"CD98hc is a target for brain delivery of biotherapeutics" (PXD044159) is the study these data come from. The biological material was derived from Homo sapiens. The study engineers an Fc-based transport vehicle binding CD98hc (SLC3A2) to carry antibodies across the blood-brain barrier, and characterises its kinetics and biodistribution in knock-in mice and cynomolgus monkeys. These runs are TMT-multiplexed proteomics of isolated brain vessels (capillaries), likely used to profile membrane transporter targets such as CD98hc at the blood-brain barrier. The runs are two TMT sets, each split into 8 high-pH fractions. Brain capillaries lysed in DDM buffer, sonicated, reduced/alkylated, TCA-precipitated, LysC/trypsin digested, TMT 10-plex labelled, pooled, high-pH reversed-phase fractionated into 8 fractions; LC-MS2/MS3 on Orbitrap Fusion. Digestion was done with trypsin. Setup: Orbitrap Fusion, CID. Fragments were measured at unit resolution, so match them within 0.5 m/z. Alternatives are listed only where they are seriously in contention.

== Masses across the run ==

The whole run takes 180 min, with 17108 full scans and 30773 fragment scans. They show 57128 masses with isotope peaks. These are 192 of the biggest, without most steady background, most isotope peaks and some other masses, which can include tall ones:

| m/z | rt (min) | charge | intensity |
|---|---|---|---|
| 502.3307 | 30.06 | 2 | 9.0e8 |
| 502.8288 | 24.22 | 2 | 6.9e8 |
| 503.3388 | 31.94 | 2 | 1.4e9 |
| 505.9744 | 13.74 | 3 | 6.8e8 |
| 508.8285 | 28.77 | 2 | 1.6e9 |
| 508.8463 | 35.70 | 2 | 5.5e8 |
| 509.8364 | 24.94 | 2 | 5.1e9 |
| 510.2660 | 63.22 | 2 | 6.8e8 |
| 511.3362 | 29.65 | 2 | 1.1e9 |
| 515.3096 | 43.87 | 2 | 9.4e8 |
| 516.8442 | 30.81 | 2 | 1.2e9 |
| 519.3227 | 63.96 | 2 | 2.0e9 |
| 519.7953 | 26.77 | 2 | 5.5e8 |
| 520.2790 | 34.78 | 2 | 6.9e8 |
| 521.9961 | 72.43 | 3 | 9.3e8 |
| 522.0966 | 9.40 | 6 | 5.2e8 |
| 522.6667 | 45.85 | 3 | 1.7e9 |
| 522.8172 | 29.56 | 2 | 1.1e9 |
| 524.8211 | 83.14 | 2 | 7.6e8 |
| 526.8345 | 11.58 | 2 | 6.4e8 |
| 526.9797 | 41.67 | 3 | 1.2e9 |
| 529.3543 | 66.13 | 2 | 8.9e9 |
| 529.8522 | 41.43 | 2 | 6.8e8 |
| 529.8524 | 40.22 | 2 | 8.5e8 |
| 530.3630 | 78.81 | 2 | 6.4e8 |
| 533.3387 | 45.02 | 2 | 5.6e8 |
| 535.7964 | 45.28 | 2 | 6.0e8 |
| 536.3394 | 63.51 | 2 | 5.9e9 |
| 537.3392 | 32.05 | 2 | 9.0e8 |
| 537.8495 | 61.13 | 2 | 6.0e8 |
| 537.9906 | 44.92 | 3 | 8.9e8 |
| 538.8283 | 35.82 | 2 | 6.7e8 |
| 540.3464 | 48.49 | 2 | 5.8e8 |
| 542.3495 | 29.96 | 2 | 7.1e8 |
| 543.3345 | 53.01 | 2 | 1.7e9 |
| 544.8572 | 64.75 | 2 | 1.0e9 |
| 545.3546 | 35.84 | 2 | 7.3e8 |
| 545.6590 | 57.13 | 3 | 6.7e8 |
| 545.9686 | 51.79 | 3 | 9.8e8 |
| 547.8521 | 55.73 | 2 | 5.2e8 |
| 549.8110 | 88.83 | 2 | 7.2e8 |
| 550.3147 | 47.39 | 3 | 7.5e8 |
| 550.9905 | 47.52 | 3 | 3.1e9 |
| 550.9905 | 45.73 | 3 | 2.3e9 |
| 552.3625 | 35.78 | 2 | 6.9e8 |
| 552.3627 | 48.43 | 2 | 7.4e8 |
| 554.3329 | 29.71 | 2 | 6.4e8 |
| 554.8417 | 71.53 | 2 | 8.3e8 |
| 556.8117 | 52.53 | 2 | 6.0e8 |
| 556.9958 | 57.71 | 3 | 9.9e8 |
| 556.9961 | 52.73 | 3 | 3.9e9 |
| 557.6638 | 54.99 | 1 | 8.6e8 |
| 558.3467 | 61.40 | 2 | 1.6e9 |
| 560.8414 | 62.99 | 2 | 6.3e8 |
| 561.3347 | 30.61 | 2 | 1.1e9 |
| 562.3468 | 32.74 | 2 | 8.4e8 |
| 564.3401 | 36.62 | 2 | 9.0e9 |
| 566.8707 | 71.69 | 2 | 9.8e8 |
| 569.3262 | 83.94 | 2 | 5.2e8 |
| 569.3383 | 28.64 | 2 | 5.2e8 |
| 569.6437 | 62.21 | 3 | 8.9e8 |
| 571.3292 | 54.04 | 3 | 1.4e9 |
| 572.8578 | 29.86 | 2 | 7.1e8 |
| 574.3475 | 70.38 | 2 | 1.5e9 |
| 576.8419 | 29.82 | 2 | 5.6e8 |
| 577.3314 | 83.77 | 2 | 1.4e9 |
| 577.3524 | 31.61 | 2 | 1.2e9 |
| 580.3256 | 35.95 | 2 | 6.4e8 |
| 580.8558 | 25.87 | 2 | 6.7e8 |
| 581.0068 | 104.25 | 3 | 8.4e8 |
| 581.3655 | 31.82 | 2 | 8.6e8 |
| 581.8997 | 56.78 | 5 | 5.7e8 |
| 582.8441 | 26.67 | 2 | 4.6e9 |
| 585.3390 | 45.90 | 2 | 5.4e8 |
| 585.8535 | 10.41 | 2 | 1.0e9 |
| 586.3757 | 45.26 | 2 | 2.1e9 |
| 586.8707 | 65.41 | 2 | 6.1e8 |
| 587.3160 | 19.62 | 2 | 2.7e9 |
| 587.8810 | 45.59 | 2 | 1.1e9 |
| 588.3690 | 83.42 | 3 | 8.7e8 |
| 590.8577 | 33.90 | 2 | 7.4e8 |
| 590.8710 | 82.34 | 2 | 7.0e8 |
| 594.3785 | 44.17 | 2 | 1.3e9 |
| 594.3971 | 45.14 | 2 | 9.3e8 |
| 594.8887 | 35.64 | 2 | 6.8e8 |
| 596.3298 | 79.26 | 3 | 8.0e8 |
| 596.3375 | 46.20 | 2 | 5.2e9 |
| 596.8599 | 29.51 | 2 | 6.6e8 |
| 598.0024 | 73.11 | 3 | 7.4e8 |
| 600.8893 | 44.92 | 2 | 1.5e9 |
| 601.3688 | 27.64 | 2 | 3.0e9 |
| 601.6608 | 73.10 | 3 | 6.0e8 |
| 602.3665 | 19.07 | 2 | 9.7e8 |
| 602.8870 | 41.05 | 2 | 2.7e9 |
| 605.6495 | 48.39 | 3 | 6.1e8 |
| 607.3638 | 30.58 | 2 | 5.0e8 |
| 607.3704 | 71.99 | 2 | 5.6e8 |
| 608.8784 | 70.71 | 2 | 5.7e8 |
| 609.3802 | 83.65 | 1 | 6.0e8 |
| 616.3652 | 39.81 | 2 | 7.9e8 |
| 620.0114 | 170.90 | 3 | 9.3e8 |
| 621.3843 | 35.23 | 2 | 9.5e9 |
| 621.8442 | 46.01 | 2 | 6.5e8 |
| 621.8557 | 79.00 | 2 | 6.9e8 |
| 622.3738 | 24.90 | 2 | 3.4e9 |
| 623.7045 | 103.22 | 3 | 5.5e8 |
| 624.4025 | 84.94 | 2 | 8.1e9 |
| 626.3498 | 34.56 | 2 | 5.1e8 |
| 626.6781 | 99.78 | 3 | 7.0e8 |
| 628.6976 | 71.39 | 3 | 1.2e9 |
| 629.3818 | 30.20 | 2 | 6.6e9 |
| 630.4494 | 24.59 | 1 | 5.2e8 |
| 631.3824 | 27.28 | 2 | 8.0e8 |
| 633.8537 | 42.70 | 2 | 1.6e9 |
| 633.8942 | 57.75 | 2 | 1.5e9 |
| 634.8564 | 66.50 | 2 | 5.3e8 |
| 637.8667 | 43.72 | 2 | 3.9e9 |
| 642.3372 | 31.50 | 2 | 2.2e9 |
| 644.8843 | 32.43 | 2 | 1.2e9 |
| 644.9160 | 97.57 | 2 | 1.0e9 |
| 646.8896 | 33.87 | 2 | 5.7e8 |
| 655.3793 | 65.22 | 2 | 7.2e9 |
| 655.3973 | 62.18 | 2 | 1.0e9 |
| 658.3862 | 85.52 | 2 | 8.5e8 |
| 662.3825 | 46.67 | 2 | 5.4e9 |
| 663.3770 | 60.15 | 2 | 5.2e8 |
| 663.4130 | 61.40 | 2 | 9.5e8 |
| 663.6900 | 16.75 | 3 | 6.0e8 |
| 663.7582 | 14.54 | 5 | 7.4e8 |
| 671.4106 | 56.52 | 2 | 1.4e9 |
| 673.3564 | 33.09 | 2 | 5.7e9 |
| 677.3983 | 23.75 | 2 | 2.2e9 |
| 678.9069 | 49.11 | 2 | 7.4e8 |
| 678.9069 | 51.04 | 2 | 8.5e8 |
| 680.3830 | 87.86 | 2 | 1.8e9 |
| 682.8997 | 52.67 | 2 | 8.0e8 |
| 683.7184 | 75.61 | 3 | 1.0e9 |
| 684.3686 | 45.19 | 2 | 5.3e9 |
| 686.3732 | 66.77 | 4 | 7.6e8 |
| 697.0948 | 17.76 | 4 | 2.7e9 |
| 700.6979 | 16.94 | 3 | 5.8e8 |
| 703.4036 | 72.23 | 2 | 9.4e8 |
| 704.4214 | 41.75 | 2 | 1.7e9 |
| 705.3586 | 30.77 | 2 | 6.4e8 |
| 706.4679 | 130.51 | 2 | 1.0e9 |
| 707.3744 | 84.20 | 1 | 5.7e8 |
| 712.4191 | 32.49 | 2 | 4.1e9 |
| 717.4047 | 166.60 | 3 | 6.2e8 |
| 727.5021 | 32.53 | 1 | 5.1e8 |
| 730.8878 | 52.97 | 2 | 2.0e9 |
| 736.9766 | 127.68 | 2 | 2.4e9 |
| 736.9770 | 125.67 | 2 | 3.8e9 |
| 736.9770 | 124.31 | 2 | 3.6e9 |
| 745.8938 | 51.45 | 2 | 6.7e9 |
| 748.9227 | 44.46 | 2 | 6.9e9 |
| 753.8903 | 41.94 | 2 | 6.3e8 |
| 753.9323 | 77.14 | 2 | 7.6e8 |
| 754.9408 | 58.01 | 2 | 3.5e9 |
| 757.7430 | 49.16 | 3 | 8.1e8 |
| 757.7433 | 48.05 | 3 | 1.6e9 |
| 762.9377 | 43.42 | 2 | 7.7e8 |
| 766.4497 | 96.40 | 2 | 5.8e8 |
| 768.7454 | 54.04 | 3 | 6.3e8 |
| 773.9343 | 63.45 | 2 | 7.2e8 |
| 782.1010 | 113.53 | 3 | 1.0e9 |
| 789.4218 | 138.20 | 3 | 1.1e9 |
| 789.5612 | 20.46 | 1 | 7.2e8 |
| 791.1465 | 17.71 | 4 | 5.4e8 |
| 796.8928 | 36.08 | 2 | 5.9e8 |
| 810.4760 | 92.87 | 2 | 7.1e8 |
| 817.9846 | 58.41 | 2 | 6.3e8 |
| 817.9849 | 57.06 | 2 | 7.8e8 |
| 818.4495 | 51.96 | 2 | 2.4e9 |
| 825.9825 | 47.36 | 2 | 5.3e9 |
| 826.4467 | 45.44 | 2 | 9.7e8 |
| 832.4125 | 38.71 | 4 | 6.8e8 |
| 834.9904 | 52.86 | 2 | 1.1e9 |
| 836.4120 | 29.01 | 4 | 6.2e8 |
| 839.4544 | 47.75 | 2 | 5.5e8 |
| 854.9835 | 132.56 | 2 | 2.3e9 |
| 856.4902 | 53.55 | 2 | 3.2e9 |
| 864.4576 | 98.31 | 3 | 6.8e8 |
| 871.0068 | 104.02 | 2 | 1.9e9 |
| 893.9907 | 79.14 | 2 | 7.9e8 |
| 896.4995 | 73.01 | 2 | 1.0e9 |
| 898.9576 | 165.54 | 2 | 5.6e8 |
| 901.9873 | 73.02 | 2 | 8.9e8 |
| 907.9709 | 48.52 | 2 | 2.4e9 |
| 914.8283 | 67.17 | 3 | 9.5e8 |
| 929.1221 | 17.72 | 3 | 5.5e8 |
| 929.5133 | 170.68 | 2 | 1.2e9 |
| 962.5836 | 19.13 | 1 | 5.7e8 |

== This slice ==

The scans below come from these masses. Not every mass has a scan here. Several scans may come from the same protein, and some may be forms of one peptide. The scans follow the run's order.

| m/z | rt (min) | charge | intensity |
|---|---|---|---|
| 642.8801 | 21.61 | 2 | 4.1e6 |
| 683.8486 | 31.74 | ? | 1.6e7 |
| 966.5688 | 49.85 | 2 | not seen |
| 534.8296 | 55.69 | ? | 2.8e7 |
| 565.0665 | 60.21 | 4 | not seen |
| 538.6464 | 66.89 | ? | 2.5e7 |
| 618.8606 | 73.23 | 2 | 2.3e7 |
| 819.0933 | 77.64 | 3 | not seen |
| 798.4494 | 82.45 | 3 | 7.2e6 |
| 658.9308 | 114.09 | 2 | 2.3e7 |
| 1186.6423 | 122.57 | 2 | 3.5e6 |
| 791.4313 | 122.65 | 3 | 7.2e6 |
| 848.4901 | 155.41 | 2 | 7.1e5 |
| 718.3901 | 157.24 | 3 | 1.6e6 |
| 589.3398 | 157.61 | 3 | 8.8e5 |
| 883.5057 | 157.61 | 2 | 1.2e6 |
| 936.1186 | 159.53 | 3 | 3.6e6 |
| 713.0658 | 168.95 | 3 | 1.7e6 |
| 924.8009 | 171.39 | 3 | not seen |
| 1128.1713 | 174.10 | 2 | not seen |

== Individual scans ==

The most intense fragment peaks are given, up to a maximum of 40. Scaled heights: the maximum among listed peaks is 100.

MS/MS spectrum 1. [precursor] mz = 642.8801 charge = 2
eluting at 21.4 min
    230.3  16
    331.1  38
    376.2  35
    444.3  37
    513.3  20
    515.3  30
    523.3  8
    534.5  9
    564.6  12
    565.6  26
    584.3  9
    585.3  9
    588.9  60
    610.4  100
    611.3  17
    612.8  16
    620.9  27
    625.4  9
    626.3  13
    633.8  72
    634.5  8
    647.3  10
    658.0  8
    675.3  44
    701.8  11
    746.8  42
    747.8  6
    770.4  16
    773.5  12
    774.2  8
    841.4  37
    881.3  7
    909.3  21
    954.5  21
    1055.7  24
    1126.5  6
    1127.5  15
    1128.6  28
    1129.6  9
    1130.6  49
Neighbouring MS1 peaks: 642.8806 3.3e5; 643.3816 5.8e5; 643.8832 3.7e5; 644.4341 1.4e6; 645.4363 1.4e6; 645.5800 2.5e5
Potential peptides:
1) [TMT6plex]-TIAC[Carbamidomethyl]PHK[TMT6plex] (firm, 99%)
From: Transcriptional repressor protein YY1 (YY1, P25490)
Peak assignments: b1+ = 331.1, y1+ = 376.2, b2+ = 444.3, y2+ = 513.3, b3+ = 515.3, y3+ = 610.4, y3+ iso1 = 611.3, precursor-H2O++ = 633.8, precursor-NH3++ = 634.5, a4+ = 647.3, b4+ = 675.3, y4+ = 770.4, y5+ = 841.4, b6+ = 909.3, y6+ = 954.5

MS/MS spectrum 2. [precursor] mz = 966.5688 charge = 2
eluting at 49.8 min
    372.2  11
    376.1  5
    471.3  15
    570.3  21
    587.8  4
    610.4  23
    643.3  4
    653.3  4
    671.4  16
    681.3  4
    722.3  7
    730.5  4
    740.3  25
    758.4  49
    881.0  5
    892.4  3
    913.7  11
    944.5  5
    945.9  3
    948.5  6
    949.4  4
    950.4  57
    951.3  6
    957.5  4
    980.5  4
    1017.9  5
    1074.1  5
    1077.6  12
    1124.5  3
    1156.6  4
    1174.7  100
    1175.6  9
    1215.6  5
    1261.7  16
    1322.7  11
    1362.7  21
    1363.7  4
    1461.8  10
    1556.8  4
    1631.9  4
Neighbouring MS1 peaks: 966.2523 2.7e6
Potential peptides:
1) [TMT6plex]-AAVVTSPPPTTAPHK[TMT6plex] (firm, 99%)
From: Alpha-adducin (ADD1, P35611)
Peak assignments: b2+ = 372.2, y1+ = 376.1, b3+ = 471.3, b4+ = 570.3, y9++ = 587.8, y3+ = 610.4, a5+ = 643.3, b5-H2O+ = 653.3, b5+ = 671.4, y4+ = 681.3, a6+ = 730.5, b6-H2O+ = 740.3, b6+ = 758.4, precursor-H2O++ = 957.5, y7+ = 980.5, y8+ = 1077.6, y9-H2O+ = 1156.6, y9+ = 1174.7, y9+ iso1 = 1175.6, y10+ = 1261.7, b12+ = 1322.7, y11+ = 1362.7, y11+ iso1 = 1363.7, y12+ = 1461.8, b14+ = 1556.8, y14+ = 1631.9

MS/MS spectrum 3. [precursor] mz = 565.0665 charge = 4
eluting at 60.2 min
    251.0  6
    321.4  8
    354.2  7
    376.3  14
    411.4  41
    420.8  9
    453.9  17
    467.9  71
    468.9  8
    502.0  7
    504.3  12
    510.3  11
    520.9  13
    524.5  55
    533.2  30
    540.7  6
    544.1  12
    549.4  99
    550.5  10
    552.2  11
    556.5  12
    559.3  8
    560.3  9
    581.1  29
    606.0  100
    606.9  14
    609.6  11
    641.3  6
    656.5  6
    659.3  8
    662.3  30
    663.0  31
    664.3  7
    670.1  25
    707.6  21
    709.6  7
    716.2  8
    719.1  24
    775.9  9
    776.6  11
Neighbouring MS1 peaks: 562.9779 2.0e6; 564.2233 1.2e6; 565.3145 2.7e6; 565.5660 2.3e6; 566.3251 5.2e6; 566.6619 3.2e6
Potential peptides:
1) HLATHFNLLIGAEAQHQK[TMT6plex] (firm, 99%)
From: Liprin-beta-1 (PPFIBP1, Q86W92)
Peak assignments: b2+ = 251.0, y3++ = 321.4, b6++ = 354.2, y1+ = 376.3, b7++ = 411.4, y5++ = 420.8, b8++ = 467.9, y2+ = 504.3, y7++ = 520.9, b9++ = 524.5, y8++ = 549.4, b5+ = 560.3, b10++ = 581.1, y9++ = 606.0, b11++ = 609.6, y3+ = 641.3, y10++ = 662.3, y16+++ = 670.1, y17+++ or b6+ = 707.6, b13++ = 709.6, y11++ = 719.1, y12++ = 775.9

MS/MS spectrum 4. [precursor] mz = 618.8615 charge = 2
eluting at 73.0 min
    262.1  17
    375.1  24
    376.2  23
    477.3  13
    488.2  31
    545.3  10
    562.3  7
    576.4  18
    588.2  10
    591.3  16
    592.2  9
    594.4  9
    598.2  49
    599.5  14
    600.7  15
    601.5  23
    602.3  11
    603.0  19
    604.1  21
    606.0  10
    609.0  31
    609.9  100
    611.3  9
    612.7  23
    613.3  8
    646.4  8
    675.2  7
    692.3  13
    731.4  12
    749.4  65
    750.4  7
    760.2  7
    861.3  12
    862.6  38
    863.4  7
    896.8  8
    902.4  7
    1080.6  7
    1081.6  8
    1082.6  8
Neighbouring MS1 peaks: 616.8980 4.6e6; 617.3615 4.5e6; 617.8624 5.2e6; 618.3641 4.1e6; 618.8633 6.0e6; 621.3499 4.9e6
Potential peptides:
1) FNILGTNTK[TMT6plex] (firm, 99%)
From: Signal transducer and activator of transcription 3 (STAT3, P40763)
Peak assignments: b2+ = 262.1, b3+ = 375.1, y1+ = 376.2, y2+ = 477.3, b4+ = 488.2, b5+ = 545.3, y3+ = 591.3, precursor-H2O++ = 609.9, b6+ = 646.4, y4+ = 692.3, y5-H2O+ = 731.4, y5+ = 749.4, y5+ iso1 = 750.4, b8+ = 861.3, y6+ = 862.6, y6+ iso1 = 863.4

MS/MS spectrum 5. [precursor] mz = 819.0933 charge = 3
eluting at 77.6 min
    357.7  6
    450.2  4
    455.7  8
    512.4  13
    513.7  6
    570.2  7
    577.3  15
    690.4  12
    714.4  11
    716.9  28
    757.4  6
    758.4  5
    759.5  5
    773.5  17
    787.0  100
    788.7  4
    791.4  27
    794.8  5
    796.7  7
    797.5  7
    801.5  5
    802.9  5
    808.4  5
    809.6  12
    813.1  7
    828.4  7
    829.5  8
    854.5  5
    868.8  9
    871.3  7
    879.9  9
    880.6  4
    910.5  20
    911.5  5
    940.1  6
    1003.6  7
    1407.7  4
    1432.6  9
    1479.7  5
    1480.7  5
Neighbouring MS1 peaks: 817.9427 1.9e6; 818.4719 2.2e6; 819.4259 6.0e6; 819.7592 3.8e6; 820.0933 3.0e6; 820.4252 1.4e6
Potential peptides:
1) [TMT6plex]-GYPHLC[Carbamidomethyl]SIC[Carbamidomethyl]DLPVHSNK[TMT6plex] (firm, 99%)
From: Matrin-3 (MATR3, P43243)
Peak assignments: y4++ = 357.7, b2+ = 450.2, y6++ = 455.7, y7++ = 512.4, y3+ = 577.3, y4+ = 714.4, b10++ = 716.9, b11++ = 773.5, b5+ = 797.5, b13++ = 871.3, y6+ = 910.5, y6+ iso1 = 911.5, b14++ = 940.1, y15++ = 1003.6, b10+ = 1432.6

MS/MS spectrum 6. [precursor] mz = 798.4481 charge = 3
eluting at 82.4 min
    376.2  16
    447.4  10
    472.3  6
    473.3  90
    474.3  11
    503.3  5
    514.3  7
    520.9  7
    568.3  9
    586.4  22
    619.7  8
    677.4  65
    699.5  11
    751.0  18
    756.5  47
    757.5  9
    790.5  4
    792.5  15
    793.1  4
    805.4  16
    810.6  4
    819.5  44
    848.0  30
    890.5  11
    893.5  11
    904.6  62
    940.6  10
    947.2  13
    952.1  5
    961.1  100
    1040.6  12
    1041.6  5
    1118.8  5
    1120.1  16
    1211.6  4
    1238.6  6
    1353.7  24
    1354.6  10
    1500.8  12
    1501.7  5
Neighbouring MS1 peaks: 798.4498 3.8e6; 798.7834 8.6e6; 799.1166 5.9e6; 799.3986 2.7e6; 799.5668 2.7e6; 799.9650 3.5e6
Potential peptides:
1) [TMT6plex]-RGAPPSSNIEDFHGLLPK[TMT6plex] (firm, 99%)
From: Matrin-3 (MATR3, P43243)
Peak assignments: y1+ = 376.2, y6++ = 447.4, y2+ = 473.3, y2+ iso1 = 474.3, b3+ = 514.3, y7++ = 520.9, y3-H2O+ = 568.3, y3+ = 586.4, b10++ = 619.7, b11++ = 677.4, y4+ = 699.5, b12++ = 751.0, y5+ = 756.5, y5+ iso1 = 757.5, precursor-H2O+++ = 792.5, b13-H2O++ = 810.6, b13++ = 819.5, b14++ = 848.0, y6+ = 893.5, b15++ = 904.6, y15++ = 940.6, b16-H2O++ = 952.1, b16++ = 961.1, y7+ = 1040.6, y7+ iso1 = 1041.6, b10+ = 1238.6, b11+ = 1353.7, b11+ iso1 = 1354.6, b12+ = 1500.8, b12+ iso1 = 1501.7

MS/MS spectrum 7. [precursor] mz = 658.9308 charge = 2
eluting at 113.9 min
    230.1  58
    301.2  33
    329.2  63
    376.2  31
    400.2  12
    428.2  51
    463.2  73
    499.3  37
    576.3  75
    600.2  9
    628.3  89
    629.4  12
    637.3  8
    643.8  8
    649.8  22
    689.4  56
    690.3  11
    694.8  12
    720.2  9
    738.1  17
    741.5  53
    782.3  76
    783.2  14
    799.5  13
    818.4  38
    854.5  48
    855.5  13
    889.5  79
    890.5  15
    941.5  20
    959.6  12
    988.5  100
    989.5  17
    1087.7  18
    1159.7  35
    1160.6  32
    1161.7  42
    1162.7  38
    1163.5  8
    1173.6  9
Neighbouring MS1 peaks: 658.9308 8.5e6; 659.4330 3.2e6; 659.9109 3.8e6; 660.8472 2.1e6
Potential peptides:
1) [TMT6plex]-VVAEILSK[TMT6plex] (firm, 99%)
From: Endophilin-A3 (SH3GL3, Q99963)
Peak assignments: a1+ = 301.2, b1+ = 329.2, y1+ = 376.2, a2+ = 400.2, b2+ = 428.2, y2+ = 463.2, b3+ = 499.3, y3+ = 576.3, b4+ = 628.3, b4+ iso1 = 629.4, precursor-H2O++ = 649.8, y4+ = 689.4, y4+ iso1 = 690.3, b5+ = 741.5, y5+ = 818.4, b6+ = 854.5, b6+ iso1 = 855.5, y6+ = 889.5, y6+ iso1 = 890.5, b7+ = 941.5, y7+ = 988.5, y7+ iso1 = 989.5

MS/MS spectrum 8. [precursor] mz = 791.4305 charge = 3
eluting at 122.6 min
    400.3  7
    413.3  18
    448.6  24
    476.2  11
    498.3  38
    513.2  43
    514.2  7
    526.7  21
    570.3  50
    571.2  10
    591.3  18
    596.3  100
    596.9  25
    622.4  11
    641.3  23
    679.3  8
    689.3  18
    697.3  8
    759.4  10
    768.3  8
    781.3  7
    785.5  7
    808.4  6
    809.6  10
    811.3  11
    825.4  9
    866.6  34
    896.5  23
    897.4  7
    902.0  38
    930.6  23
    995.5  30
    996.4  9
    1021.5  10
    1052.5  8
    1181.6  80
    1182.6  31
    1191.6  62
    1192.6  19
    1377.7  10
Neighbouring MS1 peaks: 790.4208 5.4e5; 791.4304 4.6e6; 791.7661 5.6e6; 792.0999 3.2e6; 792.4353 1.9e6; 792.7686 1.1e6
Potential peptides:
1) [TMT6plex]-HRLFLVPVGEEGNANPTHR (good, 90%)
From: Atos homolog protein B (ATOSB, Q7L5A3)
Peak assignments: y3+ = 413.3, y9++ or b6++ = 498.3, y11++ = 591.3, b8++ = 596.3, y12++ = 641.3, y13++ or b10++ = 689.3, precursor-H2O+++ = 785.5, y7+ = 809.6, y8+ = 866.6, b5+ = 896.5, b5+ iso1 = 897.4, y9+ = 995.5, y9+ iso1 = 996.4, y11+ = 1181.6, y11+ iso1 = 1182.6, b8+ = 1191.6, b8+ iso1 = 1192.6, y13+ = 1377.7

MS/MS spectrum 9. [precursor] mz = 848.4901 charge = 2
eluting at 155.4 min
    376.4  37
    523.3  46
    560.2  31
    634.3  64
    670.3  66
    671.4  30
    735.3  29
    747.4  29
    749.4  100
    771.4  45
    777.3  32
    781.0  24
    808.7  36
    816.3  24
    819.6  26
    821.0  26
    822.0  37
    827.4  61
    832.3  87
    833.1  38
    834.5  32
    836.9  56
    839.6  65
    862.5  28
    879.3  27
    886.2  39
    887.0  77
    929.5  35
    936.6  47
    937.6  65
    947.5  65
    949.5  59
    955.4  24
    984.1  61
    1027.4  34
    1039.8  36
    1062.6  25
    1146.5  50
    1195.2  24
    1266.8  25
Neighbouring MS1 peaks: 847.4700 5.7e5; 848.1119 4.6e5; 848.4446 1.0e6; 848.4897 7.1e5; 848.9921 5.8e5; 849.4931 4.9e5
Potential peptides:
1) [TMT6plex]-AEGFISLPEFK[TMT6plex] (firm, 99%)
From: Connector enhancer of kinase suppressor of ras 2 (CNKSR2, Q8WXI2)
Peak assignments: y1+ = 376.4, y2+ = 523.3, b4+ = 634.3, b5+ = 747.4, y4+ = 749.4, b6-H2O+ = 816.3, b6+ = 834.5, precursor-H2O++ = 839.6, y5+ = 862.5, b7-H2O+ = 929.5, b7+ = 947.5, y6+ = 949.5, y7+ = 1062.6, y9+ = 1266.8

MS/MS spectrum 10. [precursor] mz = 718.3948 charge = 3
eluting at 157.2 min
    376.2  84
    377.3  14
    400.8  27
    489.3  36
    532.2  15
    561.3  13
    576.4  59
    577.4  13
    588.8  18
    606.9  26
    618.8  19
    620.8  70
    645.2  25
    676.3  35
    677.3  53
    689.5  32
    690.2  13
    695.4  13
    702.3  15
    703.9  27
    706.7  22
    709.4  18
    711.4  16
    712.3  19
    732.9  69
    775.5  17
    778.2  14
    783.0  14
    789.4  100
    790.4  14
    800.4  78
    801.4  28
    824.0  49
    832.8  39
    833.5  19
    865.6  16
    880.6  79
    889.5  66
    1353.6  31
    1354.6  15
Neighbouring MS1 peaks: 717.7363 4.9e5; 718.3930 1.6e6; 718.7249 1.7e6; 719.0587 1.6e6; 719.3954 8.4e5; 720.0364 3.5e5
Potential peptides:
1) [TMT6plex]-MLHYM[Oxidation]TVDDLLSLK[TMT6plex] (fair, 65%)
2) [TMT6plex]-M[Oxidation]LHYMTVDDLLSLK[TMT6plex] (speculative, 30%)
The peaks do not settle the modification site.
From: Liprin-beta-1 (PPFIBP1, Q86W92)
Peak assignments (first sequence): y1+ = 376.2, y1+ iso1 = 377.3, y2+ = 489.3, b7++ = 561.3, y3+ = 576.4, y3+ iso1 = 577.4, b8++ = 618.8, b9++ = 676.3, y4+ = 689.5, y10++ = 690.2, precursor-H2O+++ = 712.3, b10++ = 732.9, b11++ = 789.4, b12-H2O++ = 824.0, b12++ = 832.8, b13-H2O++ = 880.6, b13++ = 889.5

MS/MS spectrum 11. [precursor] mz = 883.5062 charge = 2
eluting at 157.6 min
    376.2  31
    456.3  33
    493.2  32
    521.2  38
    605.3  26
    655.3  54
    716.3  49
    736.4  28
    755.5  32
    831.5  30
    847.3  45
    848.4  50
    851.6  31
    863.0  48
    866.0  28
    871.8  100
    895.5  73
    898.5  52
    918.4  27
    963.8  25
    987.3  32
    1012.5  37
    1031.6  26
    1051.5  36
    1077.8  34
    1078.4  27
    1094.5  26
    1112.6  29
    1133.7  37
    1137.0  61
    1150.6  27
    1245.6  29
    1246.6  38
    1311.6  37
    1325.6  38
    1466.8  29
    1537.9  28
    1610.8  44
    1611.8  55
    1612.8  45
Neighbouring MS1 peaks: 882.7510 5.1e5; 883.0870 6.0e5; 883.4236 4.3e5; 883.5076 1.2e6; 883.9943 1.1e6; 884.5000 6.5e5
Potential peptides:
1) [TMT6plex]-AGYLTLYGIEALPR (good, 90%)
From: Prostacyclin synthase (PTGIS, Q16647)
Peak assignments: y4+ = 456.3, a3+ = 493.2, b3+ = 521.2, y7+ = 755.5, b6-NH3+ = 831.5, b6+ = 848.4, y8+ = 918.4, y9+ = 1031.6, y11+ = 1245.6, a12+ = 1466.8

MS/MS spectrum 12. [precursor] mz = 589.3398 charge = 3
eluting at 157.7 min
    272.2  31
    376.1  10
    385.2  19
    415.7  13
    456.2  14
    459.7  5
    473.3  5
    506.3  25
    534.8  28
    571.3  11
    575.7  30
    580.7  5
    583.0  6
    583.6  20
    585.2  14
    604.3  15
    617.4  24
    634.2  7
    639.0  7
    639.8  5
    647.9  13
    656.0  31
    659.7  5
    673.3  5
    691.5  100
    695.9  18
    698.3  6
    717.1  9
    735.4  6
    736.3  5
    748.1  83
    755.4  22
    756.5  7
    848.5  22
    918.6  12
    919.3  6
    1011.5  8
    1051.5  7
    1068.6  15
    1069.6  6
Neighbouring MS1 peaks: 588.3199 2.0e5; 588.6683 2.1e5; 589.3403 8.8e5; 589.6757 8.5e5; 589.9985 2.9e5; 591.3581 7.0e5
The same neutral mass as scan 11, in a different charge state and at about the same time. The peaks in common include that scan's b6+, y4+, y7+ and y8+.
Potential peptides:
1) [TMT6plex]-AGYLTLYGIEALPR (firm, 99%)
From: Prostacyclin synthase (PTGIS, Q16647)
Peak assignments: y2+ = 272.2, y3+ = 385.2, y4+ = 456.2, y8++ = 459.7, b7++ = 506.3, b8++ = 534.8, precursor-H2O+++ = 583.6, y5+ = 585.2, b4-NH3+ = 617.4, b4+ = 634.2, b10++ = 656.0, b11++ = 691.5, y12-H2O++ = 695.9, y6+ = 698.3, b5+ = 735.4, b12++ = 748.1, y7+ = 755.4, y7+ iso1 = 756.5, b6+ = 848.5, y8+ = 918.6, b7+ = 1011.5, b8+ = 1068.6, b8+ iso1 = 1069.6

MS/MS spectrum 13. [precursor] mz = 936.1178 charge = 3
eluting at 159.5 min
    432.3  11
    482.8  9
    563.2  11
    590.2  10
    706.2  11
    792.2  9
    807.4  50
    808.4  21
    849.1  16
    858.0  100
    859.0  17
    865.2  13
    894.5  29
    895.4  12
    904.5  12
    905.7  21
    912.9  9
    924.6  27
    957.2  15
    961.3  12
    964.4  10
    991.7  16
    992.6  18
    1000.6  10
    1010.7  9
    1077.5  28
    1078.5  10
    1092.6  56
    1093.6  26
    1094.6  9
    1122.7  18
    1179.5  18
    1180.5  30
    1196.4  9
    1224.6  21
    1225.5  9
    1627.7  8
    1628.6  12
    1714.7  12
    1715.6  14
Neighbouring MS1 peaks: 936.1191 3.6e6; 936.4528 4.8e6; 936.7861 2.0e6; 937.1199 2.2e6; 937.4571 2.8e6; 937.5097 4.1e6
Potential peptides:
1) [TMT6plex]-ALEYSNGIFDC[Carbamidomethyl]QSPTSPFMGSLR (good, 90%)
From: Liprin-beta-1 (PPFIBP1, Q86W92)
Peak assignments: y4+ = 432.3, b7++ = 482.8, y5+ = 563.2, y11++ = 590.2, b4+ = 706.2, y14++ = 792.2, y7+ = 807.4, y7+ iso1 = 808.4, b13-H2O++ = 849.1, b13++ = 858.0, y15++ = 865.2, y8+ = 894.5, y8+ iso1 = 895.4, y16-H2O++ = 912.9, b15++ = 957.2, b7+ = 964.4, b16-H2O++ = 991.7, b16++ = 1000.6, b8+ = 1077.5, b8+ iso1 = 1078.5, y10+ = 1092.6, y10+ iso1 = 1093.6, b18++ = 1122.7, y11+ = 1179.5, b9+ = 1224.6, b9+ iso1 = 1225.5, b12+ = 1627.7, b13+ = 1714.7, b13+ iso1 = 1715.6

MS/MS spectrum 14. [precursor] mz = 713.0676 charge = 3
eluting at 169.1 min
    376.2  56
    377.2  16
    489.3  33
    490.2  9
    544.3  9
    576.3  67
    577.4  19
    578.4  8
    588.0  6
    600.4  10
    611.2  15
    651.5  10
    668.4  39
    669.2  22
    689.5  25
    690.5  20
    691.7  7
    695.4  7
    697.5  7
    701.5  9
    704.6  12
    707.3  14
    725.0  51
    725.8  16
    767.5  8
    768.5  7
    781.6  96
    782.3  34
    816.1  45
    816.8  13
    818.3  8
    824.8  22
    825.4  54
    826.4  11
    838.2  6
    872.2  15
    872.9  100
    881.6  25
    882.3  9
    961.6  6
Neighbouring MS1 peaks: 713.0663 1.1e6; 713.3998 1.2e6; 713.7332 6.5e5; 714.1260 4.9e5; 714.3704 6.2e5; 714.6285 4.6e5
Potential peptides:
1) [TMT6plex]-MLHYMTVDDLLSLK[TMT6plex] (good, 90%)
From: Liprin-beta-1 (PPFIBP1, Q86W92)
Peak assignments: y1+ = 376.2, y1+ iso1 = 377.2, y2+ = 489.3, y2+ iso1 = 490.2, b7-H2O++ = 544.3, y3+ = 576.3, y3+ iso1 = 577.4, b3+ or b8++ = 611.2, b9++ = 668.4, y4+ = 689.5, precursor-H2O+++ = 707.3, b10++ = 725.0, b11++ = 781.6, b12++ = 825.4, b13++ = 881.6

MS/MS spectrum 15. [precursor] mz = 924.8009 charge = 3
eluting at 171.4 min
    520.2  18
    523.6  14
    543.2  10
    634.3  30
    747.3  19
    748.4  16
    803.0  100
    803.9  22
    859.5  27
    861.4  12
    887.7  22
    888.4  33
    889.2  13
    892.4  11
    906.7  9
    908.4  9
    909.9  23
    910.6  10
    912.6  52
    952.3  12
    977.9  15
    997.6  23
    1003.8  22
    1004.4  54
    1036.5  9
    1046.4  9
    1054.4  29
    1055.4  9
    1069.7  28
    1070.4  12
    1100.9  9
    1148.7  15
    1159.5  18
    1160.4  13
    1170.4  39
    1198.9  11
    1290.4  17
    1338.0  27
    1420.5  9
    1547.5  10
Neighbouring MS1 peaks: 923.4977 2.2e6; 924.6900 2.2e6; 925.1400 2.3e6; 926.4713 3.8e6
Potential peptides:
1) [TMT6plex]-EQVC[Carbamidomethyl]NWLMEQGLGSYLNSGK[TMT6plex] as its M+1 isotope (good, 85%)
From: Liprin-beta-1 (PPFIBP1, Q86W92)
Peak assignments: y3+ = 520.2, b6++ = 523.6, y4+ = 634.3, y5+ = 747.3, b11++ = 803.0, b12++ = 859.5, b13++ = 888.4, y6-H2O+ = 892.4, y7+ = 997.6, b15-H2O++ or y16-H2O++ = 1004.4, y8-H2O+ = 1036.5, b6+ = 1046.4, y8+ = 1054.4, y8+ iso1 = 1055.4, b16++ = 1069.7, b7+ = 1159.5, b7+ iso1 = 1160.4, b18++ = 1170.4, b8+ = 1290.4, b10+ = 1547.5

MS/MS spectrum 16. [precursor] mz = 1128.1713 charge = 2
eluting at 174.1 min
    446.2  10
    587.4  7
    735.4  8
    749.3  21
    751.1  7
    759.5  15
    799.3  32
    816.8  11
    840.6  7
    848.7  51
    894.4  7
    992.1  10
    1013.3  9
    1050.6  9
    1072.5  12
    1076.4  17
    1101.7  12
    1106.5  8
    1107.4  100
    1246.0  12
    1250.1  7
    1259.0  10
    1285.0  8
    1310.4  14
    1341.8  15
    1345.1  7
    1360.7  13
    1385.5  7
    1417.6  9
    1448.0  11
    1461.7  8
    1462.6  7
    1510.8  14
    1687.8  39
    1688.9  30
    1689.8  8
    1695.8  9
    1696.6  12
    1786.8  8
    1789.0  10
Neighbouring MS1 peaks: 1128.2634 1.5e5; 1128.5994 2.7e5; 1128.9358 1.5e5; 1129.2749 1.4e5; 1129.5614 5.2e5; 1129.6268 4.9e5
Potential peptides: unidentified

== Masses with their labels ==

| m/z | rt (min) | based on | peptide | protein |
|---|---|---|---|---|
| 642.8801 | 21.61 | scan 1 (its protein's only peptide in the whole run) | [TMT6plex]-TIAC[Carbamidomethyl]PHK[TMT6plex] | YY1 (rests on one peptide) |
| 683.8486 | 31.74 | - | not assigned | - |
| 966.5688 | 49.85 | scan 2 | [TMT6plex]-AAVVTSPPPTTAPHK[TMT6plex] | ADD1 |
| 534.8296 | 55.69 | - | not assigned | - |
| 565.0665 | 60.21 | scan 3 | HLATHFNLLIGAEAQHQK[TMT6plex] | PPFIBP1 |
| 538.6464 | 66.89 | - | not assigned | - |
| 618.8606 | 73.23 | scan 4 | FNILGTNTK[TMT6plex] | STAT3 |
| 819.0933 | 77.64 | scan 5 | [TMT6plex]-GYPHLC[Carbamidomethyl]SIC[Carbamidomethyl]DLPVHSNK[TMT6plex] | MATR3 |
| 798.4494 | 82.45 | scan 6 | [TMT6plex]-RGAPPSSNIEDFHGLLPK[TMT6plex] | MATR3 |
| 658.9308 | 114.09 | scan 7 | [TMT6plex]-VVAEILSK[TMT6plex] | SH3GL3 |
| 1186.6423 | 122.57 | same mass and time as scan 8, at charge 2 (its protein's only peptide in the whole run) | [TMT6plex]-HRLFLVPVGEEGNANPTHR | ATOSB (rests on one peptide) |
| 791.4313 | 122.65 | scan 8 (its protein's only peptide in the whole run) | [TMT6plex]-HRLFLVPVGEEGNANPTHR | ATOSB (rests on one peptide) |
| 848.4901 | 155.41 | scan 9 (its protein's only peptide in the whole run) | [TMT6plex]-AEGFISLPEFK[TMT6plex] | CNKSR2 (rests on one peptide) |
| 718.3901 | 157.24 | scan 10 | [TMT6plex]-MLHYM[Oxidation]TVDDLLSLK[TMT6plex] (site uncertain) | PPFIBP1 |
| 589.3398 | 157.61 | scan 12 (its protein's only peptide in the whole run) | [TMT6plex]-AGYLTLYGIEALPR | PTGIS (rests on one peptide) |
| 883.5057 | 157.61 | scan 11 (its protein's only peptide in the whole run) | [TMT6plex]-AGYLTLYGIEALPR | PTGIS (rests on one peptide) |
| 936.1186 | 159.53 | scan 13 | [TMT6plex]-ALEYSNGIFDC[Carbamidomethyl]QSPTSPFMGSLR | PPFIBP1 |
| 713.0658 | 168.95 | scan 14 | [TMT6plex]-MLHYMTVDDLLSLK[TMT6plex] | PPFIBP1 |
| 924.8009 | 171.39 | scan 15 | [TMT6plex]-EQVC[Carbamidomethyl]NWLMEQGLGSYLNSGK[TMT6plex] as its M+1 isotope | PPFIBP1 |
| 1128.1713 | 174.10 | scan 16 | not assigned | - |

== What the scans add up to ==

- Scans 3, 10, 13, 14 and 15: 4 peptides of Liprin-beta-1 (PPFIBP1, Q86W92). These scans cover residues 25-47, 650-669, 749-762 and 865-882 of its 1011 residues.
- Scans 5 and 6: 2 peptides of Matrin-3 (MATR3, P43243). These scans cover residues 270-304 of its 847 residues.